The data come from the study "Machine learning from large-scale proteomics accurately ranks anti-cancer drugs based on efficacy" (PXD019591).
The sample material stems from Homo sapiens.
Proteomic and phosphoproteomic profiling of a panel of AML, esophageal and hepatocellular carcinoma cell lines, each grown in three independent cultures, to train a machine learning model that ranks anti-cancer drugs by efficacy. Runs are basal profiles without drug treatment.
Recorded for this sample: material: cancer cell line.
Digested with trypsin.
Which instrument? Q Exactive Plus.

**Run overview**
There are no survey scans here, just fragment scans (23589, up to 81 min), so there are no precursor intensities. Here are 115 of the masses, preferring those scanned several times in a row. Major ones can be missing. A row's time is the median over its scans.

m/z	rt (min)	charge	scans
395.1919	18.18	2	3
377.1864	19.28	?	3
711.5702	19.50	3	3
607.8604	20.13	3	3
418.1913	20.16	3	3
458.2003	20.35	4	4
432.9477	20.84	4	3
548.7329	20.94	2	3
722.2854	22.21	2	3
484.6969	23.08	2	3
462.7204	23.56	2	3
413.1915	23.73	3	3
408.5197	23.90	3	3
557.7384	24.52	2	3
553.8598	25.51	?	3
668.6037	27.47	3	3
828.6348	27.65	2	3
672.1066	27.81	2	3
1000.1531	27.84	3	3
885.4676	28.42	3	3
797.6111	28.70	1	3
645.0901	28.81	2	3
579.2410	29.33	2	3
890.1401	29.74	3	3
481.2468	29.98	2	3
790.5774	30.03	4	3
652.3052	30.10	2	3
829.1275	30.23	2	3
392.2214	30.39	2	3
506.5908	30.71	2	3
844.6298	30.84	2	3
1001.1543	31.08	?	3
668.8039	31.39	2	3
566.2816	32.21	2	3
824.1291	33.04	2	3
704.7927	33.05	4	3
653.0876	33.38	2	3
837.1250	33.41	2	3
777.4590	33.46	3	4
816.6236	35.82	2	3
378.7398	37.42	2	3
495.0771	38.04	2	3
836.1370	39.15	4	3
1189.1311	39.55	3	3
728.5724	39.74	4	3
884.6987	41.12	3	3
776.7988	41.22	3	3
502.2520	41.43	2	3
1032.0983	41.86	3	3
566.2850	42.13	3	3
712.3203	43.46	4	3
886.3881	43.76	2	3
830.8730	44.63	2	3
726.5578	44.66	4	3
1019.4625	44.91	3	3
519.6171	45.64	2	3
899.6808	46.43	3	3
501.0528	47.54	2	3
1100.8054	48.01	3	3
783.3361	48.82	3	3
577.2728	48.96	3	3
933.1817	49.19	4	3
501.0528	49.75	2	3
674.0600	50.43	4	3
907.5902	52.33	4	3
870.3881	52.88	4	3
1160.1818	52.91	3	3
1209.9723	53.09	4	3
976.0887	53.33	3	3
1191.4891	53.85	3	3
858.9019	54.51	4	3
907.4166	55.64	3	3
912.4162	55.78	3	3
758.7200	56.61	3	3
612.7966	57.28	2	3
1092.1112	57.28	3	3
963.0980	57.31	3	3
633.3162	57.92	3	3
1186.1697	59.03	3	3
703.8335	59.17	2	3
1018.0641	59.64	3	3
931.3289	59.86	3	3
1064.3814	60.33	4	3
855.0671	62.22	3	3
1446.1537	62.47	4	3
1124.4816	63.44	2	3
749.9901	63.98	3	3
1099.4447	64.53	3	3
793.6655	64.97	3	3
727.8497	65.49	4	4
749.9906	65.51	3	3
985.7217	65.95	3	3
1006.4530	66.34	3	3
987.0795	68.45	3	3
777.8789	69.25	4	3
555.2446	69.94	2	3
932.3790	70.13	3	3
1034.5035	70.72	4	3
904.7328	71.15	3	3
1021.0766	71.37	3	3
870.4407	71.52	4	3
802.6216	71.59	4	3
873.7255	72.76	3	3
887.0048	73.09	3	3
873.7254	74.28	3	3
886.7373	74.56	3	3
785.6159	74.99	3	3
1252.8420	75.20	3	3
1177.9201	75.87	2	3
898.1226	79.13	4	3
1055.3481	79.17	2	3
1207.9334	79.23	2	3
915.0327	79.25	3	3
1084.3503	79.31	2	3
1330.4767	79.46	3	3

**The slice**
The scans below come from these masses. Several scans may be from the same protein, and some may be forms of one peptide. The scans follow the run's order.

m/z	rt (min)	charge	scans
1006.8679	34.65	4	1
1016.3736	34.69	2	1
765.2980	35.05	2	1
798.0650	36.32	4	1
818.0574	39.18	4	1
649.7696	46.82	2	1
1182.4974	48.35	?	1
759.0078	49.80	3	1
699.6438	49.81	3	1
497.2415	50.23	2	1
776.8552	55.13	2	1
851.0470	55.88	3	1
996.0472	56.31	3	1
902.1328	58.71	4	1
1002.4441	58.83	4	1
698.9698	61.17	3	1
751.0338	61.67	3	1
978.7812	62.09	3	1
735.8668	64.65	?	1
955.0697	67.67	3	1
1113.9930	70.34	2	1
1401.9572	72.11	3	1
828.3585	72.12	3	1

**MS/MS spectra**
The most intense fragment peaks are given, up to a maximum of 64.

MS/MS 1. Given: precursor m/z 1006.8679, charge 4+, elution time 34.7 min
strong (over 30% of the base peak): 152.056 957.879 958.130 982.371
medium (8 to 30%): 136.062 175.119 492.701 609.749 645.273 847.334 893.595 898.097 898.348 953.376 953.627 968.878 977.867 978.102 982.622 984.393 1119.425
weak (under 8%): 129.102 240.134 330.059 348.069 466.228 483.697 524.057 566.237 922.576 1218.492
Fragment annotation: 175.119: y1 +R; 645.273: y5; 847.334: y7 +SD; 984.393: y8 +H; 492.701: y8^2; 566.237: y9^2 +F; 1218.492: y10 +S; 609.749: y10^2; 968.878: y16^2; 1119.425: y19^2 +GED; 240.134: b2 +[Gln->pyro-Glu]-QK; 466.228: b4 +PE; 483.697: y8-18^2; 982.371: parent-98^4; 982.622: parent-98^4 M+1
Top candidate: [Gln->pyro-Glu]-QKPES[Phospho]DDDS[Phospho]DRENKGEDTEMQNDSFHSDSHMDR
Match probability: 0.85

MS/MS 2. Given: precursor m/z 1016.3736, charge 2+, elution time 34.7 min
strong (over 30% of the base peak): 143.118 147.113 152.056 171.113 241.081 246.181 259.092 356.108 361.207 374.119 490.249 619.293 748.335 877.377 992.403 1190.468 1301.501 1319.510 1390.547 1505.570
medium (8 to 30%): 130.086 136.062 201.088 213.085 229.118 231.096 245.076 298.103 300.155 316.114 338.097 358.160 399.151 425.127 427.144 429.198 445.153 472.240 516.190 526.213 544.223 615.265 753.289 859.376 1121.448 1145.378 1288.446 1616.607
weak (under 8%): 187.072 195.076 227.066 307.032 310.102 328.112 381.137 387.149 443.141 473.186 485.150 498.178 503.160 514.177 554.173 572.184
Fragment annotation: 147.113: y1 +K; 246.181: y2 +V; 361.207: y3 +D; 490.249: y4 +E; 619.293: y5 +E; 748.335: y6 +E; 877.377: y7 +E; 992.403: y8 +D; 1121.448: y9 +E; 1288.446: y10 +S[Phospho]; 171.113: b2 +AV; 300.155: b3 +E; 429.198: b4 +E; 544.223: b5 +D; 615.265: b6 +A; 130.086: y1-17; 472.240: y4-18; 1190.468: y10-98; 1319.510: y11-98; 1390.547: y12-98; 1505.570: y13-98; 753.289: y13-98^2; 526.213: b5-18; 143.118: a2; 187.072: DA internal; 201.088: AE internal; 227.066: ED-18 internal; 229.118: VE internal; 231.096: EE-28 internal; 241.081: EE-18 internal; 245.076: ED internal; 259.092: EE internal; 298.103: EDA-18 internal; 316.114: EDA internal; 356.108: EED-18 internal; 358.160: VEE internal; 374.119: EED internal; 445.153: EEDA internal; 473.186: VEED internal; 503.160: EDEE internal
Top candidate: AVEEDAES[Phospho]EDEEEEDVK
Match probability: 0.99

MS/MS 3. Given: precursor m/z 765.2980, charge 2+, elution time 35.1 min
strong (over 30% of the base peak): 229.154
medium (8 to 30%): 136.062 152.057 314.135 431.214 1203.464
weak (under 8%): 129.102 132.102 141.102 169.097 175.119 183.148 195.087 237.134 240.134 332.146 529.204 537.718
Fragment annotation: 132.102: y1 +L; 229.154: y2 +P; 195.087: b2 +GH; 332.146: b3 +H; 431.214: b4 +V; 314.135: b3-18; 537.718: b10-98^2; 1203.464: b11-98; 237.134: HV internal
Top candidate: GHHVTDS[Phospho]ENDEPL
Match probability: 0.70
Not ruled out: GHHVT[Phospho]DSENDEPL [0.30]
The peaks do not settle the modification site.

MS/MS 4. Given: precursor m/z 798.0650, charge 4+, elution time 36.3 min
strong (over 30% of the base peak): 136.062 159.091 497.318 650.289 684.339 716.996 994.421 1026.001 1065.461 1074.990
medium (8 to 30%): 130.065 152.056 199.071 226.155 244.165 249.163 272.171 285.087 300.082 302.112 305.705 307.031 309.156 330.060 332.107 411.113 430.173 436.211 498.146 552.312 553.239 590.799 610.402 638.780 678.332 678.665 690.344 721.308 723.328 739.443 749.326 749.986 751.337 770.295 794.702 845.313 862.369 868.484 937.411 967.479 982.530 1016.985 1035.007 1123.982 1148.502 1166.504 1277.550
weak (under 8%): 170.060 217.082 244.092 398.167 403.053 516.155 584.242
Fragment annotation: 272.171: y2 +PR; 497.318: y4 +PK; 249.163: y4^2; 610.402: y5 +L; 305.705: y5^2; 739.443: y6 +E; 868.484: y7 +E; 982.530: y8 +N; 1123.982: y18^2; 590.799: y10-98^2; 1074.990: y18-98^2; 845.313: b8-98; 332.107: DSE internal
Top candidate: IS[Phospho]DSESEDPPRHQAS[Phospho]DS[Phospho]ENEELPKPR
Match probability: 0.45
Not ruled out: ISDS[Phospho]ESEDPPRHQAS[Phospho]DS[Phospho]ENEELPKPR [0.25]; ISDSES[Phospho]EDPPRHQAS[Phospho]DS[Phospho]ENEELPKPR [0.15]
The peaks do not settle the modification site.

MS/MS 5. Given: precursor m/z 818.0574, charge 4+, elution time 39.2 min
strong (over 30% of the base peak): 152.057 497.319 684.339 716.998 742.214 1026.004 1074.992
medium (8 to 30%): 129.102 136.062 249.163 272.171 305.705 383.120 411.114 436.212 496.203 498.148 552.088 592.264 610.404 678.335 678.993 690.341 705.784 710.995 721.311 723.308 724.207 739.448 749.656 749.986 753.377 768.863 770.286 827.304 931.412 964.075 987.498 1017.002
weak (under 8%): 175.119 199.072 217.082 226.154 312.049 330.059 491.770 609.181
Fragment annotation: 175.119: y1 +R; 272.171: y2 +P; 497.319: y4 +PK; 249.163: y4^2; 610.404: y5 +L; 305.705: y5^2; 739.448: y6 +E; 491.770: y8^2 +NE; 749.656: y18^3; 1074.992: y18-98^2; 749.986: y18^3 M+1
Top candidate: IS[Phospho]DSES[Phospho]EDPPRHQAS[Phospho]DS[Phospho]ENEELPKPR
Match probability: 0.30
Not ruled out: IS[Phospho]DS[Phospho]ESEDPPRHQAS[Phospho]DS[Phospho]ENEELPKPR [0.30]; ISDS[Phospho]ES[Phospho]EDPPRHQAS[Phospho]DS[Phospho]ENEELPKPR [0.20]
The peaks do not settle the modification site.

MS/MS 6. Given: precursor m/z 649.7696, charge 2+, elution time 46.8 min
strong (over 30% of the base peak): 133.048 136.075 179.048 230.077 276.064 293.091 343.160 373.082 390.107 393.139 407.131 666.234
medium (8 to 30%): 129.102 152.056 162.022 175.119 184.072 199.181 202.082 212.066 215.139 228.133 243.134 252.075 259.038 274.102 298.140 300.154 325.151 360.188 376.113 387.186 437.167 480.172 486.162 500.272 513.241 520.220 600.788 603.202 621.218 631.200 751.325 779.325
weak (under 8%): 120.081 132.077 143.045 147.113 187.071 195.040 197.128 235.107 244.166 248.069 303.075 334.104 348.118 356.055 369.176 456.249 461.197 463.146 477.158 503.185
Fragment annotation: 179.048: y1 +C[Carbamidomethyl]; 293.091: y2 +N; 407.131: y3 +N; 520.220: y4 +L; 230.077: b2 +ND; 393.139: b3 +Y; 480.172: b4 +S; 666.234: b6 +GE; 779.325: b7 +I; 276.064: y2-17; 390.107: y3-17; 503.185: y4-17; 212.066: b2-18; 376.113: b3-17; 463.146: b4-17; 202.082: a2; 751.325: a7; 187.071: GE internal; 215.139: EI-28 internal; 228.133: LN internal; 243.134: EI internal; 274.102: SGE internal; 300.154: GEI internal; 387.186: SGEI internal; 437.167: YSGE internal; 136.075: immonium Y
Top candidate: NDYSGEILNNC[Carbamidomethyl]
Match probability: 0.99

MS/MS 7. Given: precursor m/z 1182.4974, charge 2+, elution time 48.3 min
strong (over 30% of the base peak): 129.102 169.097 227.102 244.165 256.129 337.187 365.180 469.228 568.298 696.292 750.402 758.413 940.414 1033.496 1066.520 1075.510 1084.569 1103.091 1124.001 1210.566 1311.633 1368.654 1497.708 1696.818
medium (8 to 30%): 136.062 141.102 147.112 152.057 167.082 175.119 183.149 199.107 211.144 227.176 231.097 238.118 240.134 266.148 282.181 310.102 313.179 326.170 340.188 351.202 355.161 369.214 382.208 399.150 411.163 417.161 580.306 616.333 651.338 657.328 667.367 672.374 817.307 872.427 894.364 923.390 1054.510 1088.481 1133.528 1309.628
Fragment annotation: 147.112: y1 +K; 244.165: y2 +P; 411.163: y3 +S[Phospho]; 696.292: y6 +PTS; 211.144: b2 +LP; 282.181: b3 +A; 369.214: b4 +S; 1054.510: b11; 129.102: y1-18; 351.202: b4-18; 1210.566: b13-18; 1309.628: b14-18; 183.149: a2; 1133.528: parent-98^2
Top candidate: LPASPSGSEDLSSVSSS[Phospho]PTSS[Phospho]PK
Match probability: 0.25
Not ruled out: LPASPSGSEDLSSVS[Phospho]SSPTSS[Phospho]PK [0.20]; LPASPSGSEDLSS[Phospho]VSSSPTSS[Phospho]PK [0.20]; LPASPSGSEDLSSVSS[Phospho]SPTSS[Phospho]PK [0.15]
The peaks do not settle the modification site.

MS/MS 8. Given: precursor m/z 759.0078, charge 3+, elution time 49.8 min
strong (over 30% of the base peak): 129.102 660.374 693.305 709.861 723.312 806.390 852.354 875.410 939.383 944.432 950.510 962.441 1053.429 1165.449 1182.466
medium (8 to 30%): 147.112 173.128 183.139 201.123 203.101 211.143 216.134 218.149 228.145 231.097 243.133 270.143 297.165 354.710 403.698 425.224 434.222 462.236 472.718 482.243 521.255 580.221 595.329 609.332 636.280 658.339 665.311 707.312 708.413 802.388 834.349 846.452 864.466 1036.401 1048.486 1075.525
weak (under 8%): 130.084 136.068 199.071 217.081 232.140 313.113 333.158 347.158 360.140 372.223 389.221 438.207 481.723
Fragment annotation: 147.112: y1 +K; 218.149: y2 +A; 434.222: y4 +SE; 521.255: y5 +S; 636.280: y6 +D; 723.312: y7 +S; 852.354: y8 +E; 939.383: y9 +S; 1053.429: y10 +N; 1182.466: y11 +E; 228.145: b2 +RA; 580.221: b5 +S[Phospho]QG; 693.305: b6 +L; 347.158: b6^2; 806.390: b7 +L; 403.698: b7^2; 129.102: y1-18; 130.084: y1-17; 201.123: y2-17; 834.349: y8-18; 1036.401: y10-17; 1165.449: y11-17; 297.165: b3-98; 425.224: b4-98; 482.243: b5-98; 595.329: b6-98; 708.413: b7-98; 354.710: b7-98^2; 875.410: b8-18; 438.207: b8-18^2; 962.441: b9-18; 481.723: b9-18^2; 1075.525: b10-18; 665.311: a6; 199.071: SE-18 internal; 217.081: SE internal; 243.133: IE internal
Top candidate: RAS[Phospho]QGLLSSIENSESDSSEAK
Match probability: 0.99

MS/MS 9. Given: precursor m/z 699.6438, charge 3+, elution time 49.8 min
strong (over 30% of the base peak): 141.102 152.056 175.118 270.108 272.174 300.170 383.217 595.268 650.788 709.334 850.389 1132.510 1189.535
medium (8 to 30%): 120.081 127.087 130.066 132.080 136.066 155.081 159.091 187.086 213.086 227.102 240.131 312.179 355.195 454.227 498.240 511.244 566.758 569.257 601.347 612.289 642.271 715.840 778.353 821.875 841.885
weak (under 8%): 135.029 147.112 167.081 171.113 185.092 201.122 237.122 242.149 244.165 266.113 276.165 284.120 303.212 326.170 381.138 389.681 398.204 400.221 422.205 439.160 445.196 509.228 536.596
Fragment annotation: 175.118: y1 +R; 312.179: y2 +H; 383.217: y3 +A; 498.240: y4 +D; 612.289: y5 +N; 709.334: y6 +P; 300.170: b2 +LW; 595.268: y5-17; 778.353: y7-98; 389.681: y7-98^2; 1132.510: y10-98; 566.758: y10-98^2; 1189.535: y11-98; 715.840: y13-98^2; 821.875: y15-98^2; 850.389: y16-98^2; 272.174: a2; 127.087: GP-28 internal; 155.081: GP internal; 185.092: PD-28 internal; 213.086: PD internal; 227.102: PE internal; 242.149: LQ internal; 270.108: GPD internal; 326.170: PDL internal; 454.227: PDLQ internal; 159.091: immonium W
Top candidate: LWGPDLQGPEQS[Phospho]PNDAHR
Match probability: 0.99

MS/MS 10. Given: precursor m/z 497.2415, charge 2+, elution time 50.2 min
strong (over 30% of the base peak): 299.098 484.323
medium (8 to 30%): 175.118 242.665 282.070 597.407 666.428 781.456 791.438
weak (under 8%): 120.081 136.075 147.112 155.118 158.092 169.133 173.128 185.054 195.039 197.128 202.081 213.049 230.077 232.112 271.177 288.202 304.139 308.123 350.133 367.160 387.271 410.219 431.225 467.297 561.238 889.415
Fragment annotation: 175.118: y1 +R; 288.202: y2 +L; 387.271: y3 +V; 484.323: y4 +P; 242.665: y4^2; 597.407: y5 +L; 230.077: b2 +ND; 158.092: y1-17; 271.177: y2-17; 467.297: y4-17; 666.428: y6-98; 781.456: y7-98; 213.049: b2-17; 299.098: b3-98; 202.081: a2; 169.133: PV-28 internal; 197.128: PV internal
Top candidate: NDS[Phospho]LPVLR
Match probability: 0.99

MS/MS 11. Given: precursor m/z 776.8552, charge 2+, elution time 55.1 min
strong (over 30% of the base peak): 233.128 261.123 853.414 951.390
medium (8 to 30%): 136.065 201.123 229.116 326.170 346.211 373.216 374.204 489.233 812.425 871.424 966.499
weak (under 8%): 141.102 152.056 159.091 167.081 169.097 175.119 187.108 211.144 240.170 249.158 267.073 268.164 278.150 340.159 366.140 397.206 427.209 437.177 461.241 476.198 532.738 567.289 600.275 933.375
Fragment annotation: 175.119: y1 +R; 373.216: y3 +PT; 951.390: y8; 476.198: y8^2; 532.738: y9^2 +I; 229.116: b2 +DL; 326.170: b3 +P; 489.233: b4 +Y; 853.414: y8-98; 933.375: y8-18; 427.209: y8-98^2; 966.499: y9-98; 201.123: a2; 461.241: a4; 141.102: PA-28 internal; 169.097: PA internal; 211.144: LP internal; 233.128: PY-28 internal; 261.123: PY internal; 374.204: LPY internal
Top candidate: DLPYIPAENS[Phospho]PTR
Match probability: 0.99

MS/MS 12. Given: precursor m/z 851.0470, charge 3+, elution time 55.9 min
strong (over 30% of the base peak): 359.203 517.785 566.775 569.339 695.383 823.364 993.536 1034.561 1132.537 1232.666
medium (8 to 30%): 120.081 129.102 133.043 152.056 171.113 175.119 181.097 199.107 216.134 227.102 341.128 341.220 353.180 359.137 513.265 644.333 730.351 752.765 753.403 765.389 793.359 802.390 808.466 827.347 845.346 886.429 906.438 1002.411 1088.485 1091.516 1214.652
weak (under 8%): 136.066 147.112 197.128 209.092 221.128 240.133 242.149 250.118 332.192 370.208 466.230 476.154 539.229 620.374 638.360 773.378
Fragment annotation: 175.119: y1 +R; 359.203: y3 +PS; 569.339: y5 +PL; 793.359: y7 +GS[Phospho]; 906.438: y8 +L; 1132.537: y10 +PE; 566.775: y10^2; 242.149: b2 +QL; 370.208: b3 +Q; 638.360: y6-98; 695.383: y7-98; 808.466: y8-98; 1034.561: y10-98; 517.785: y10-98^2; 1232.666: y12-98; 353.180: b3-17; 765.389: b7-98; 845.346: b7-18; 171.113: LG internal; 181.097: PT-18 internal; 199.107: PT internal; 209.092: PE-18 internal; 227.102: PE internal; 341.128: PTC[Carbamidomethyl]-18 internal; 359.137: PTC[Carbamidomethyl] internal; 133.043: immonium C(cam)
Top candidate: QLQQS[Phospho]PTPTC[Carbamidomethyl]PTPELGS[Phospho]PLPSR
Match probability: 0.80
Not ruled out: QLQQSPT[Phospho]PTC[Carbamidomethyl]PTPELGS[Phospho]PLPSR [0.15]
The peaks do not settle the modification site.

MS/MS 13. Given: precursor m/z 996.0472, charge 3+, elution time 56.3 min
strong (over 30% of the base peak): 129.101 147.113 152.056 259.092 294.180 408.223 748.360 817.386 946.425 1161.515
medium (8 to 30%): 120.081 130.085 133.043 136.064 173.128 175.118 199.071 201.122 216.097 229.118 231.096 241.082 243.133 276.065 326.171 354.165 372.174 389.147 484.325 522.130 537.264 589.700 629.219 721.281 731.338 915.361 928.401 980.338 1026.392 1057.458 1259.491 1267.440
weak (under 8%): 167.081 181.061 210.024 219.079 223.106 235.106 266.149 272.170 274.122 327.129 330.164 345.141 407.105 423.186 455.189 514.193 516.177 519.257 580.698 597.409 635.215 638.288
Fragment annotation: 147.113: y1 +K; 294.180: y2 +F; 408.223: y3 +N; 537.264: y4 +E; 748.360: y6 +PN; 915.361: y7 +S[Phospho]; 1259.491: y10 +SQE; 259.092: b2 +EE; 372.174: b3 +I; 980.338: b8; 1267.440: b11 +SEA; 129.101: y1-18; 130.085: y1-17; 519.257: y4-18; 731.338: y6-17; 817.386: y7-98; 946.425: y8-98; 1026.392: y8-18; 1161.515: y10-98; 241.082: b2-18; 354.165: b3-18; 514.193: b4-18; 629.219: b5-18; 231.096: a2; 173.128: SL-28 internal; 201.122: SL internal; 216.097: SQ internal; 219.079: MS internal; 243.133: EI internal; 274.122: IC[Carbamidomethyl] internal; 276.065: C[Carbamidomethyl]D internal; 327.129: ESQ-18 internal; 330.164: SLE internal; 345.141: ESQ internal; 389.147: IC[Carbamidomethyl]D internal; 407.105: C[Carbamidomethyl]DM internal; 455.189: PNEN internal; 522.130: C[Carbamidomethyl]DMD internal; 120.081: immonium F; 133.043: immonium C(cam)
Top candidate: EEIC[Carbamidomethyl]DMDSSEAMSLESQES[Phospho]PNENFK
Match probability: 0.99

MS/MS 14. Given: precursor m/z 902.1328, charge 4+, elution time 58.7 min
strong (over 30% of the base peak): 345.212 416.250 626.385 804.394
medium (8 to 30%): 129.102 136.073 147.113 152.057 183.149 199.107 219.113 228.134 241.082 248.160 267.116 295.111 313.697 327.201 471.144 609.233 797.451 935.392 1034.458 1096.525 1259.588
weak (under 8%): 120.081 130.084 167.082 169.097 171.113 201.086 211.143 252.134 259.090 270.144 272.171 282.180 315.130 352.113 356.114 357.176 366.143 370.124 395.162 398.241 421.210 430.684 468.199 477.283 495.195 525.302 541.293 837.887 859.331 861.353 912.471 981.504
Fragment annotation: 147.113: y1 +K; 248.160: y2 +T; 345.212: y3 +P; 416.250: y4 +A; 626.385: y6 +PI; 313.697: y6^2; 797.451: y8 +GN; 912.471: y9 +D; 295.111: b2 +YM; 366.143: b3 +A; 495.195: b4 +E; 609.233: b5 +N; 935.392: b9; 1034.458: b10 +V; 129.102: y1-18; 130.084: y1-17; 327.201: y3-18; 398.241: y4-18; 981.504: y10-98; 1096.525: y11-98; 1259.588: y12-98; 267.116: a2; 169.097: AP internal; 171.113: PT-28 internal; 183.149: PI-28 internal; 199.107: PT internal; 201.086: AE internal; 211.143: PI internal; 228.134: VQ internal; 241.082: EE-18 internal; 252.134: PTA-18 internal; 259.090: EE internal; 270.144: PTA internal; 282.180: PIA internal; 315.130: AEN internal; 357.176: VQE internal; 525.302: PTAGVV internal; 136.073: immonium Y
Top candidate: YMAENPTAGVVQEEEEDNLEYDS[Phospho]DGNPIAPTK
Match probability: 0.99

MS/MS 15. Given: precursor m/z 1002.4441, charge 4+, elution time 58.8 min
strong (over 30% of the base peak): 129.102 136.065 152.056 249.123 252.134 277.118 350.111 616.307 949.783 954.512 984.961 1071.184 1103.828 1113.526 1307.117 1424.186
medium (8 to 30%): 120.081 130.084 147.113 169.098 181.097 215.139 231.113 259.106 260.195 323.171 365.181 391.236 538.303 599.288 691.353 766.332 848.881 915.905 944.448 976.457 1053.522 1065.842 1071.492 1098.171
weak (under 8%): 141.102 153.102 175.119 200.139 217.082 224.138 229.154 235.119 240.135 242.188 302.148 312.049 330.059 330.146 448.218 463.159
Fragment annotation: 147.113: y1 +K; 260.195: y2 +L; 391.236: y3 +M; 538.303: y4 +F; 1053.522: y8; 691.353: y11^2 +NTI; 984.961: y16^2; 1113.526: y19^2 +GSL; 1307.117: y23^2; 1424.186: y25^2 +PH; 949.783: y25^3; 1071.492: y28^3 +PST[Phospho]; 1103.828: y29^3 +P; 277.118: b2 +EF; 129.102: y1-18; 130.084: y1-17; 976.457: y16-17^2; 259.106: b2-18; 330.146: b3-18; 599.288: b6-98; 249.123: a2; 141.102: AP-28 internal; 169.098: AP internal; 215.139: TI internal; 217.082: SE internal; 235.119: PH internal; 240.135: APA internal; 350.111: PAT[Phospho] internal; 463.159: T[Phospho]PPS internal; 120.081: immonium F
Top candidate: EFAPAT[Phospho]PPST[Phospho]PHNSSVGSLSENEQNTIEKEEFMLK at M+1
Match probability: 0.35
Not ruled out: EFAPAT[Phospho]PPS[Phospho]TPHNSSVGSLSENEQNTIEKEEFMLK at M+1 [0.20]; EFAPATPPS[Phospho]T[Phospho]PHNSSVGSLSENEQNTIEKEEFMLK at M+1 [0.15]
The peaks do not settle the modification site.

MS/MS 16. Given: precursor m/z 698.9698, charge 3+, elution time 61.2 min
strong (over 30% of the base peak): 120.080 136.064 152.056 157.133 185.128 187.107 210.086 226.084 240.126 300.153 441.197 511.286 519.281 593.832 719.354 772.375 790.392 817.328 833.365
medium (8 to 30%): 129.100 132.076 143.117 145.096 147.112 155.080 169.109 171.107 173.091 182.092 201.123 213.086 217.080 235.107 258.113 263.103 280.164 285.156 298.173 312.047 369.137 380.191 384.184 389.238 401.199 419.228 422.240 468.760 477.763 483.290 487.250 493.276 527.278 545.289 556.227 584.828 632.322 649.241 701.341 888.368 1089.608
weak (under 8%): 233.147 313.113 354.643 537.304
Fragment annotation: 147.112: y1 +K; 389.238: y3 +LE; 817.328: y7; 888.368: y8 +A; 185.128: b2 +AL; 300.153: b3 +D; 833.365: b7; 129.100: y1-18; 545.289: y5-98; 632.322: y6-98; 719.354: y7-98; 790.392: y8-98; 157.133: a2; 120.080: immonium F
Top candidate: ALDFEQEMATAASSSS[Phospho]LEK
Match probability: 0.50
Not ruled out: ALDFEQEMATAASSS[Phospho]SLEK [0.40]
The peaks do not settle the modification site.

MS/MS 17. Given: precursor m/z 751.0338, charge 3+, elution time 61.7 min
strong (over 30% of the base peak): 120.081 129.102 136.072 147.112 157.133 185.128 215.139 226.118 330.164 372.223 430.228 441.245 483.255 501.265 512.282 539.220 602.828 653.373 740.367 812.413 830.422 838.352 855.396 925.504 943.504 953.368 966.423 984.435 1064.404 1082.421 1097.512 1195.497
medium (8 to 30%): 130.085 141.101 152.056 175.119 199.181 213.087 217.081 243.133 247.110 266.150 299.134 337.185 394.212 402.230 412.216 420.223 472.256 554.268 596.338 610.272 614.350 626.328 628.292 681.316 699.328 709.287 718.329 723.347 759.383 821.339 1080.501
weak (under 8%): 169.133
Fragment annotation: 147.112: y1 +K; 372.223: y3 +PQ; 539.220: y4 +S[Phospho]; 953.368: y8; 1082.421: y9 +E; 1195.497: y10 +I; 185.128: b2 +LA; 430.228: b5 +SGT; 501.265: b6 +A; 614.350: b7 +I; 830.422: b9 +SE; 943.504: b10 +L; 129.102: y1-18; 130.085: y1-17; 441.245: y4-98; 512.282: y5-98; 626.328: y6-98; 740.367: y7-98; 855.396: y8-98; 984.435: y9-98; 1064.404: y9-18; 1097.512: y10-98; 412.216: b5-18; 483.255: b6-18; 596.338: b7-18; 812.413: b9-18; 925.504: b10-18; 157.133: a2; 402.230: a5; 215.139: EL-28 internal; 217.081: SE internal; 226.118: PQ internal; 243.133: EL internal; 330.164: ISE internal
Top candidate: LASGTAISELIIEDNNAS[Phospho]PQK
Match probability: 0.99

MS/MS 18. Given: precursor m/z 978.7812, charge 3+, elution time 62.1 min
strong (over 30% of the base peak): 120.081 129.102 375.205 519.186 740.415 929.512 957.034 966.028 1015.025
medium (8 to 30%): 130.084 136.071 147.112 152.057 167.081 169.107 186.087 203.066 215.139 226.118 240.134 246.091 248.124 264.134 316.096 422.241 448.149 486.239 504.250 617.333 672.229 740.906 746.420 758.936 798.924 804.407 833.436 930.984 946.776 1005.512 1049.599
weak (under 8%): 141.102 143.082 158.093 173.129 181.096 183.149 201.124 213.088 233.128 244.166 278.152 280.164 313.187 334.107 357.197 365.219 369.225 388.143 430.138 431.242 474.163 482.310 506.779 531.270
Fragment annotation: 147.112: y1 +K; 278.152: y2 +M; 375.205: y3 +P; 504.250: y4 +E; 617.333: y5 +I; 929.512: y8 +PSK; 804.407: y14^2; 203.066: b2 +DS; 334.107: b3 +M; 448.149: b4 +N; 519.186: b5 +A; 129.102: y1-18; 357.197: y3-18; 486.239: y4-18; 506.779: y9-98^2; 930.984: y17-98^2; 1015.025: y19-98^2; 316.096: b3-18; 430.138: b4-18; 143.082: AA internal; 158.093: NA-28 internal; 186.087: NA internal; 215.139: LT internal; 240.134: PAA internal; 246.091: MN internal; 313.187: PSK internal
Top candidate: DSMNATSTPAALS[Phospho]PSVLTT[Phospho]PSKIEPMK
Match probability: 0.75
Not ruled out: DSMNATSTPAALS[Phospho]PS[Phospho]VLTTPSKIEPMK [0.10]; DSMNATSTPAALS[Phospho]PSVLT[Phospho]TPSKIEPMK [0.05]
The peaks do not settle the modification site.

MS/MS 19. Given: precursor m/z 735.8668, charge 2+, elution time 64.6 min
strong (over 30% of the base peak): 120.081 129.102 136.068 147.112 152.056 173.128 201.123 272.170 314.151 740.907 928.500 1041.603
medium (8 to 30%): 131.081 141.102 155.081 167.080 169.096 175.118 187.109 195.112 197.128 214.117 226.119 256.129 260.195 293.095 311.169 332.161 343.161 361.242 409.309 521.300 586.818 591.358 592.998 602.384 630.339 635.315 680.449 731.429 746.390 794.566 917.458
Fragment annotation: 147.112: y1 +K; 260.195: y2 +L; 361.242: y3 +T; 602.384: y5 +IQ; 731.429: y6 +E; 201.123: b2 +LS; 332.161: b3 +M; 129.102: y1-18; 928.500: y8-98; 521.300: y9-98^2; 586.818: y10-98^2; 630.339: y11-98^2; 314.151: b3-18; 173.128: a2
Top candidate: LSMLS[Phospho]QEIQTLK
Match probability: 0.99

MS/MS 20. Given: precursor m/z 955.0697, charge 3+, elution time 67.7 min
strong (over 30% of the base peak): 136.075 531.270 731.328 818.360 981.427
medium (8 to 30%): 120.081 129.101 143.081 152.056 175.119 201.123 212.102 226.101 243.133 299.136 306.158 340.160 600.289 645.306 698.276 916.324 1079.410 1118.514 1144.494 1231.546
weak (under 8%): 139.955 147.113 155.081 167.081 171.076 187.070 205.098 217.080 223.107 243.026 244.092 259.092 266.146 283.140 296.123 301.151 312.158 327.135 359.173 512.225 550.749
Fragment annotation: 175.119: y1 +R; 306.158: y2 +M; 531.270: y5 +PGA; 698.276: y6 +S[Phospho]; 916.324: y8 +SM; 1079.410: y9 +Y; 143.081: b2 +AA; 301.151: b4 +GT; 1118.514: b12; 600.289: y6-98; 731.328: y7-98; 818.360: y8-98; 981.427: y9-98; 1144.494: y10-98; 283.140: b4-18; 340.160: b5-18; 155.081: GP internal; 201.123: SL internal; 212.102: PN internal; 217.080: ES internal; 243.133: LE internal; 299.136: YY-28 internal; 327.135: YY internal; 359.173: PNF internal; 120.081: immonium F; 136.075: immonium Y
Top candidate: AAGTGPNFSLSDLESSSYYSMS[Phospho]PGAMR
Match probability: 0.90

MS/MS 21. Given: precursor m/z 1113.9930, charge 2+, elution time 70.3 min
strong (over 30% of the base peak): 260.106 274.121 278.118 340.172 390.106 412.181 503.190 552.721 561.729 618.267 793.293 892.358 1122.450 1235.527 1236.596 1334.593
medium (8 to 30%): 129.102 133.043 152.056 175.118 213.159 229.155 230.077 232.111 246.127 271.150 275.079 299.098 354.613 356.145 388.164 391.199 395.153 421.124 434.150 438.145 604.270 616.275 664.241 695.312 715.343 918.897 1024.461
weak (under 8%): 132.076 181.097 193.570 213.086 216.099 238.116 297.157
Fragment annotation: 278.118: y2 +C[Carbamidomethyl]V; 391.199: y3 +L; 271.150: b2 +NR; 438.145: b3 +S[Phospho]; 664.241: b5 +PE; 793.293: b6 +E; 892.358: b7 +V; 1122.450: b9 +TE; 561.729: b9^2; 1235.527: b10 +L; 618.267: b10^2; 1334.593: b11 +V; 918.897: b15^2; 260.106: y2-18; 340.172: b3-98; 421.124: b3-17; 695.312: b6-98; 1024.461: b9-98; 552.721: b9-18^2; 715.343: b12-18^2; 213.159: LV internal; 230.077: DN internal; 246.127: C[Carbamidomethyl]L-28 internal; 274.121: C[Carbamidomethyl]L internal; 275.079: NC[Carbamidomethyl] internal; 356.145: PEE internal; 388.164: NC[Carbamidomethyl]L internal; 390.106: DNC[Carbamidomethyl] internal; 434.150: C[Carbamidomethyl]LC[Carbamidomethyl] internal; 503.190: LDNC[Carbamidomethyl] internal; 133.043: immonium C(cam)
Top candidate: NRS[Phospho]PEEVTELVLDNC[Carbamidomethyl]LC[Carbamidomethyl]V
Match probability: 0.99

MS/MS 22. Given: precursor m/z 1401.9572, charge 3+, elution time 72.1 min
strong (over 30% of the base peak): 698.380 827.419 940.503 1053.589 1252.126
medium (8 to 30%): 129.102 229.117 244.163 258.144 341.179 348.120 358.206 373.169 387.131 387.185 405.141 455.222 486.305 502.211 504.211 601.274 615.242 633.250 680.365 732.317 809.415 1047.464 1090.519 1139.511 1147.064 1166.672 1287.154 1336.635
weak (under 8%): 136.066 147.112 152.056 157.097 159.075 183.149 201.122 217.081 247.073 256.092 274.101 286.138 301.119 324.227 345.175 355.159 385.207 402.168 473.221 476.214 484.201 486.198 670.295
Fragment annotation: 147.112: y1 +K; 244.163: y2 +P; 358.206: y3 +N; 486.305: y4 +K; 698.380: y6 +PD; 827.419: y7 +E; 940.503: y8 +L; 1053.589: y9 +I; 1166.672: y10 +I; 247.073: b2 +MD; 348.120: b3 +T; 405.141: b4 +G; 504.211: b5 +V; 633.250: b6 +E; 732.317: b7 +V; 1047.464: b10 +SDI; 129.102: y1-18; 341.179: y3-17; 680.365: y6-18; 809.415: y7-18; 1139.511: y19-98^2; 1336.635: y23-98^2; 387.131: b4-18; 486.198: b5-18; 615.242: b6-18; 476.214: a5; 157.097: GV internal; 159.075: TG internal; 201.122: VE-28 internal; 217.081: DT internal; 229.117: VE internal; 256.092: DTG-18 internal; 258.144: TGV internal; 274.101: DTG internal; 286.138: GVE internal; 324.227: PII internal; 373.169: DTGV internal; 385.207: GVEV internal; 387.185: TGVE internal; 455.222: PDKN internal
Top candidate: MDTGVEVSDIGSQDAPIILS[Phospho]DS[Phospho]EEEEMIILEPDKNPK
Match probability: 0.90

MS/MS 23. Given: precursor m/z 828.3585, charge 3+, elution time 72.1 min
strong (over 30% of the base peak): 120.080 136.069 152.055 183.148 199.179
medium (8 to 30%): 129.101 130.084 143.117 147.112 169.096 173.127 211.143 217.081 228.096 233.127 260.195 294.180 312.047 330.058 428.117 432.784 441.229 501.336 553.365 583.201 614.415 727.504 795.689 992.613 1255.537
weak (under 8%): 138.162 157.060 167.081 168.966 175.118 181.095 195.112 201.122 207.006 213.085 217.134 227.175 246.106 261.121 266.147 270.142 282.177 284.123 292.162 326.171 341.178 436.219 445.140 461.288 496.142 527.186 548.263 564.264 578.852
Fragment annotation: 147.112: y1 +K; 260.195: y2 +L; 501.336: y4 +QI; 614.415: y5 +I; 727.504: y6 +L; 432.784: y7^2 +H; 461.288: y8^2 +G; 992.613: y9 +A; 261.121: b2 +YP; 428.117: b3 +S[Phospho]; 129.101: y1-18; 130.084: y1-17; 233.127: a2; 795.689: parent-98^3
Top candidate: YPS[Phospho]C[Carbamidomethyl]ES[Phospho]VTDEYAGHLIQILK
Match probability: 0.25
Not ruled out: YPS[Phospho]C[Carbamidomethyl]ESVTDEY[Phospho]AGHLIQILK [0.20]; YPS[Phospho]C[Carbamidomethyl]ESVT[Phospho]DEYAGHLIQILK [0.10]; YPSC[Carbamidomethyl]ES[Phospho]VTDEY[Phospho]AGHLIQILK [0.10]
The peaks do not settle the modification site.

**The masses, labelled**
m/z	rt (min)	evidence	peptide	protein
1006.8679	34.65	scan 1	[Gln->pyro-Glu]-QKPES[Phospho]DDDS[Phospho]DRENKGEDTEMQNDSFHSDSHMDR	IWS1
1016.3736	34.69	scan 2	AVEEDAES[Phospho]EDEEEEDVK	NPM1
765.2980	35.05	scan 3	GHHVTDS[Phospho]ENDEPL (site uncertain)	IWS1
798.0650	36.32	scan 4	IS[Phospho]DSESEDPPRHQAS[Phospho]DS[Phospho]ENEELPKPR (site uncertain)	IWS1
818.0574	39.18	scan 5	IS[Phospho]DSES[Phospho]EDPPRHQAS[Phospho]DS[Phospho]ENEELPKPR (site uncertain)	IWS1
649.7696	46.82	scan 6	NDYSGEILNNC[Carbamidomethyl]	STAT5B
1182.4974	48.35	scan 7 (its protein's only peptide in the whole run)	LPASPSGSEDLSSVSSS[Phospho]PTSS[Phospho]PK (only a guess)	KANSL3, if the peptide is right (rests on one peptide)
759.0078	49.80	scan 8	RAS[Phospho]QGLLSSIENSESDSSEAK	RIF1
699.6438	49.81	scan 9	LWGPDLQGPEQS[Phospho]PNDAHR	ZNF629
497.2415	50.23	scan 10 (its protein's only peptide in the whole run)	NDS[Phospho]LPVLR	MFF (rests on one peptide)
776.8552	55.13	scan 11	DLPYIPAENS[Phospho]PTR	DDX42
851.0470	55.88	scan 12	QLQQS[Phospho]PTPTC[Carbamidomethyl]PTPELGS[Phospho]PLPSR (site uncertain)	CDAN1
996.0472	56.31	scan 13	EEIC[Carbamidomethyl]DMDSSEAMSLESQES[Phospho]PNENFK	RIF1
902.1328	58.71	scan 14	YMAENPTAGVVQEEEEDNLEYDS[Phospho]DGNPIAPTK	DDX42
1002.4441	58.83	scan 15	EFAPAT[Phospho]PPST[Phospho]PHNSSVGSLSENEQNTIEKEEFMLK at M+1 (only a guess)	AKAP11, if the peptide is right
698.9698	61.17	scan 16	ALDFEQEMATAASSSS[Phospho]LEK (site uncertain)	ACTG1 (or a close relative)
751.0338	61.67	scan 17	LASGTAISELIIEDNNAS[Phospho]PQK	RIF1
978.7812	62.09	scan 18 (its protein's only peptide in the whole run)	DSMNATSTPAALS[Phospho]PSVLTT[Phospho]PSKIEPMK (site uncertain)	HIRA (rests on one peptide)
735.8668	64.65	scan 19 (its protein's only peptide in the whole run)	LSMLS[Phospho]QEIQTLK	FEZ2 (rests on one peptide)
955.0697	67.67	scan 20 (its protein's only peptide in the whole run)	AAGTGPNFSLSDLESSSYYSMS[Phospho]PGAMR	NFIA (rests on one peptide)
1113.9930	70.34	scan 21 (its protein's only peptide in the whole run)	NRS[Phospho]PEEVTELVLDNC[Carbamidomethyl]LC[Carbamidomethyl]V	ANP32E (rests on one peptide)
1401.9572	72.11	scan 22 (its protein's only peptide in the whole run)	MDTGVEVSDIGSQDAPIILS[Phospho]DS[Phospho]EEEEMIILEPDKNPK	EXOSC9 (rests on one peptide)
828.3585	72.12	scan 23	YPS[Phospho]C[Carbamidomethyl]ES[Phospho]VTDEYAGHLIQILK (only a guess)	AKAP11, if the peptide is right

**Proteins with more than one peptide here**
- Scans 1, 3, 4 and 5: 3 peptides of Protein IWS1 homolog (IWS1, Q96ST2). These scans cover residues 63-75, 247-272 and 325-357 of its 819 residues.
- Scans 8, 13 and 17: 3 peptides of Telomere-associated protein RIF1 (RIF1, Q5UIP0). These scans cover residues 1540-1560, 1836-1860 and 2127-2147 of its 2472 residues.
- Scans 11 and 14: 2 peptides of ATP-dependent RNA helicase DDX42 (DDX42, Q86XP3). These scans cover residues 87-99 and 163-194 of its 938 residues.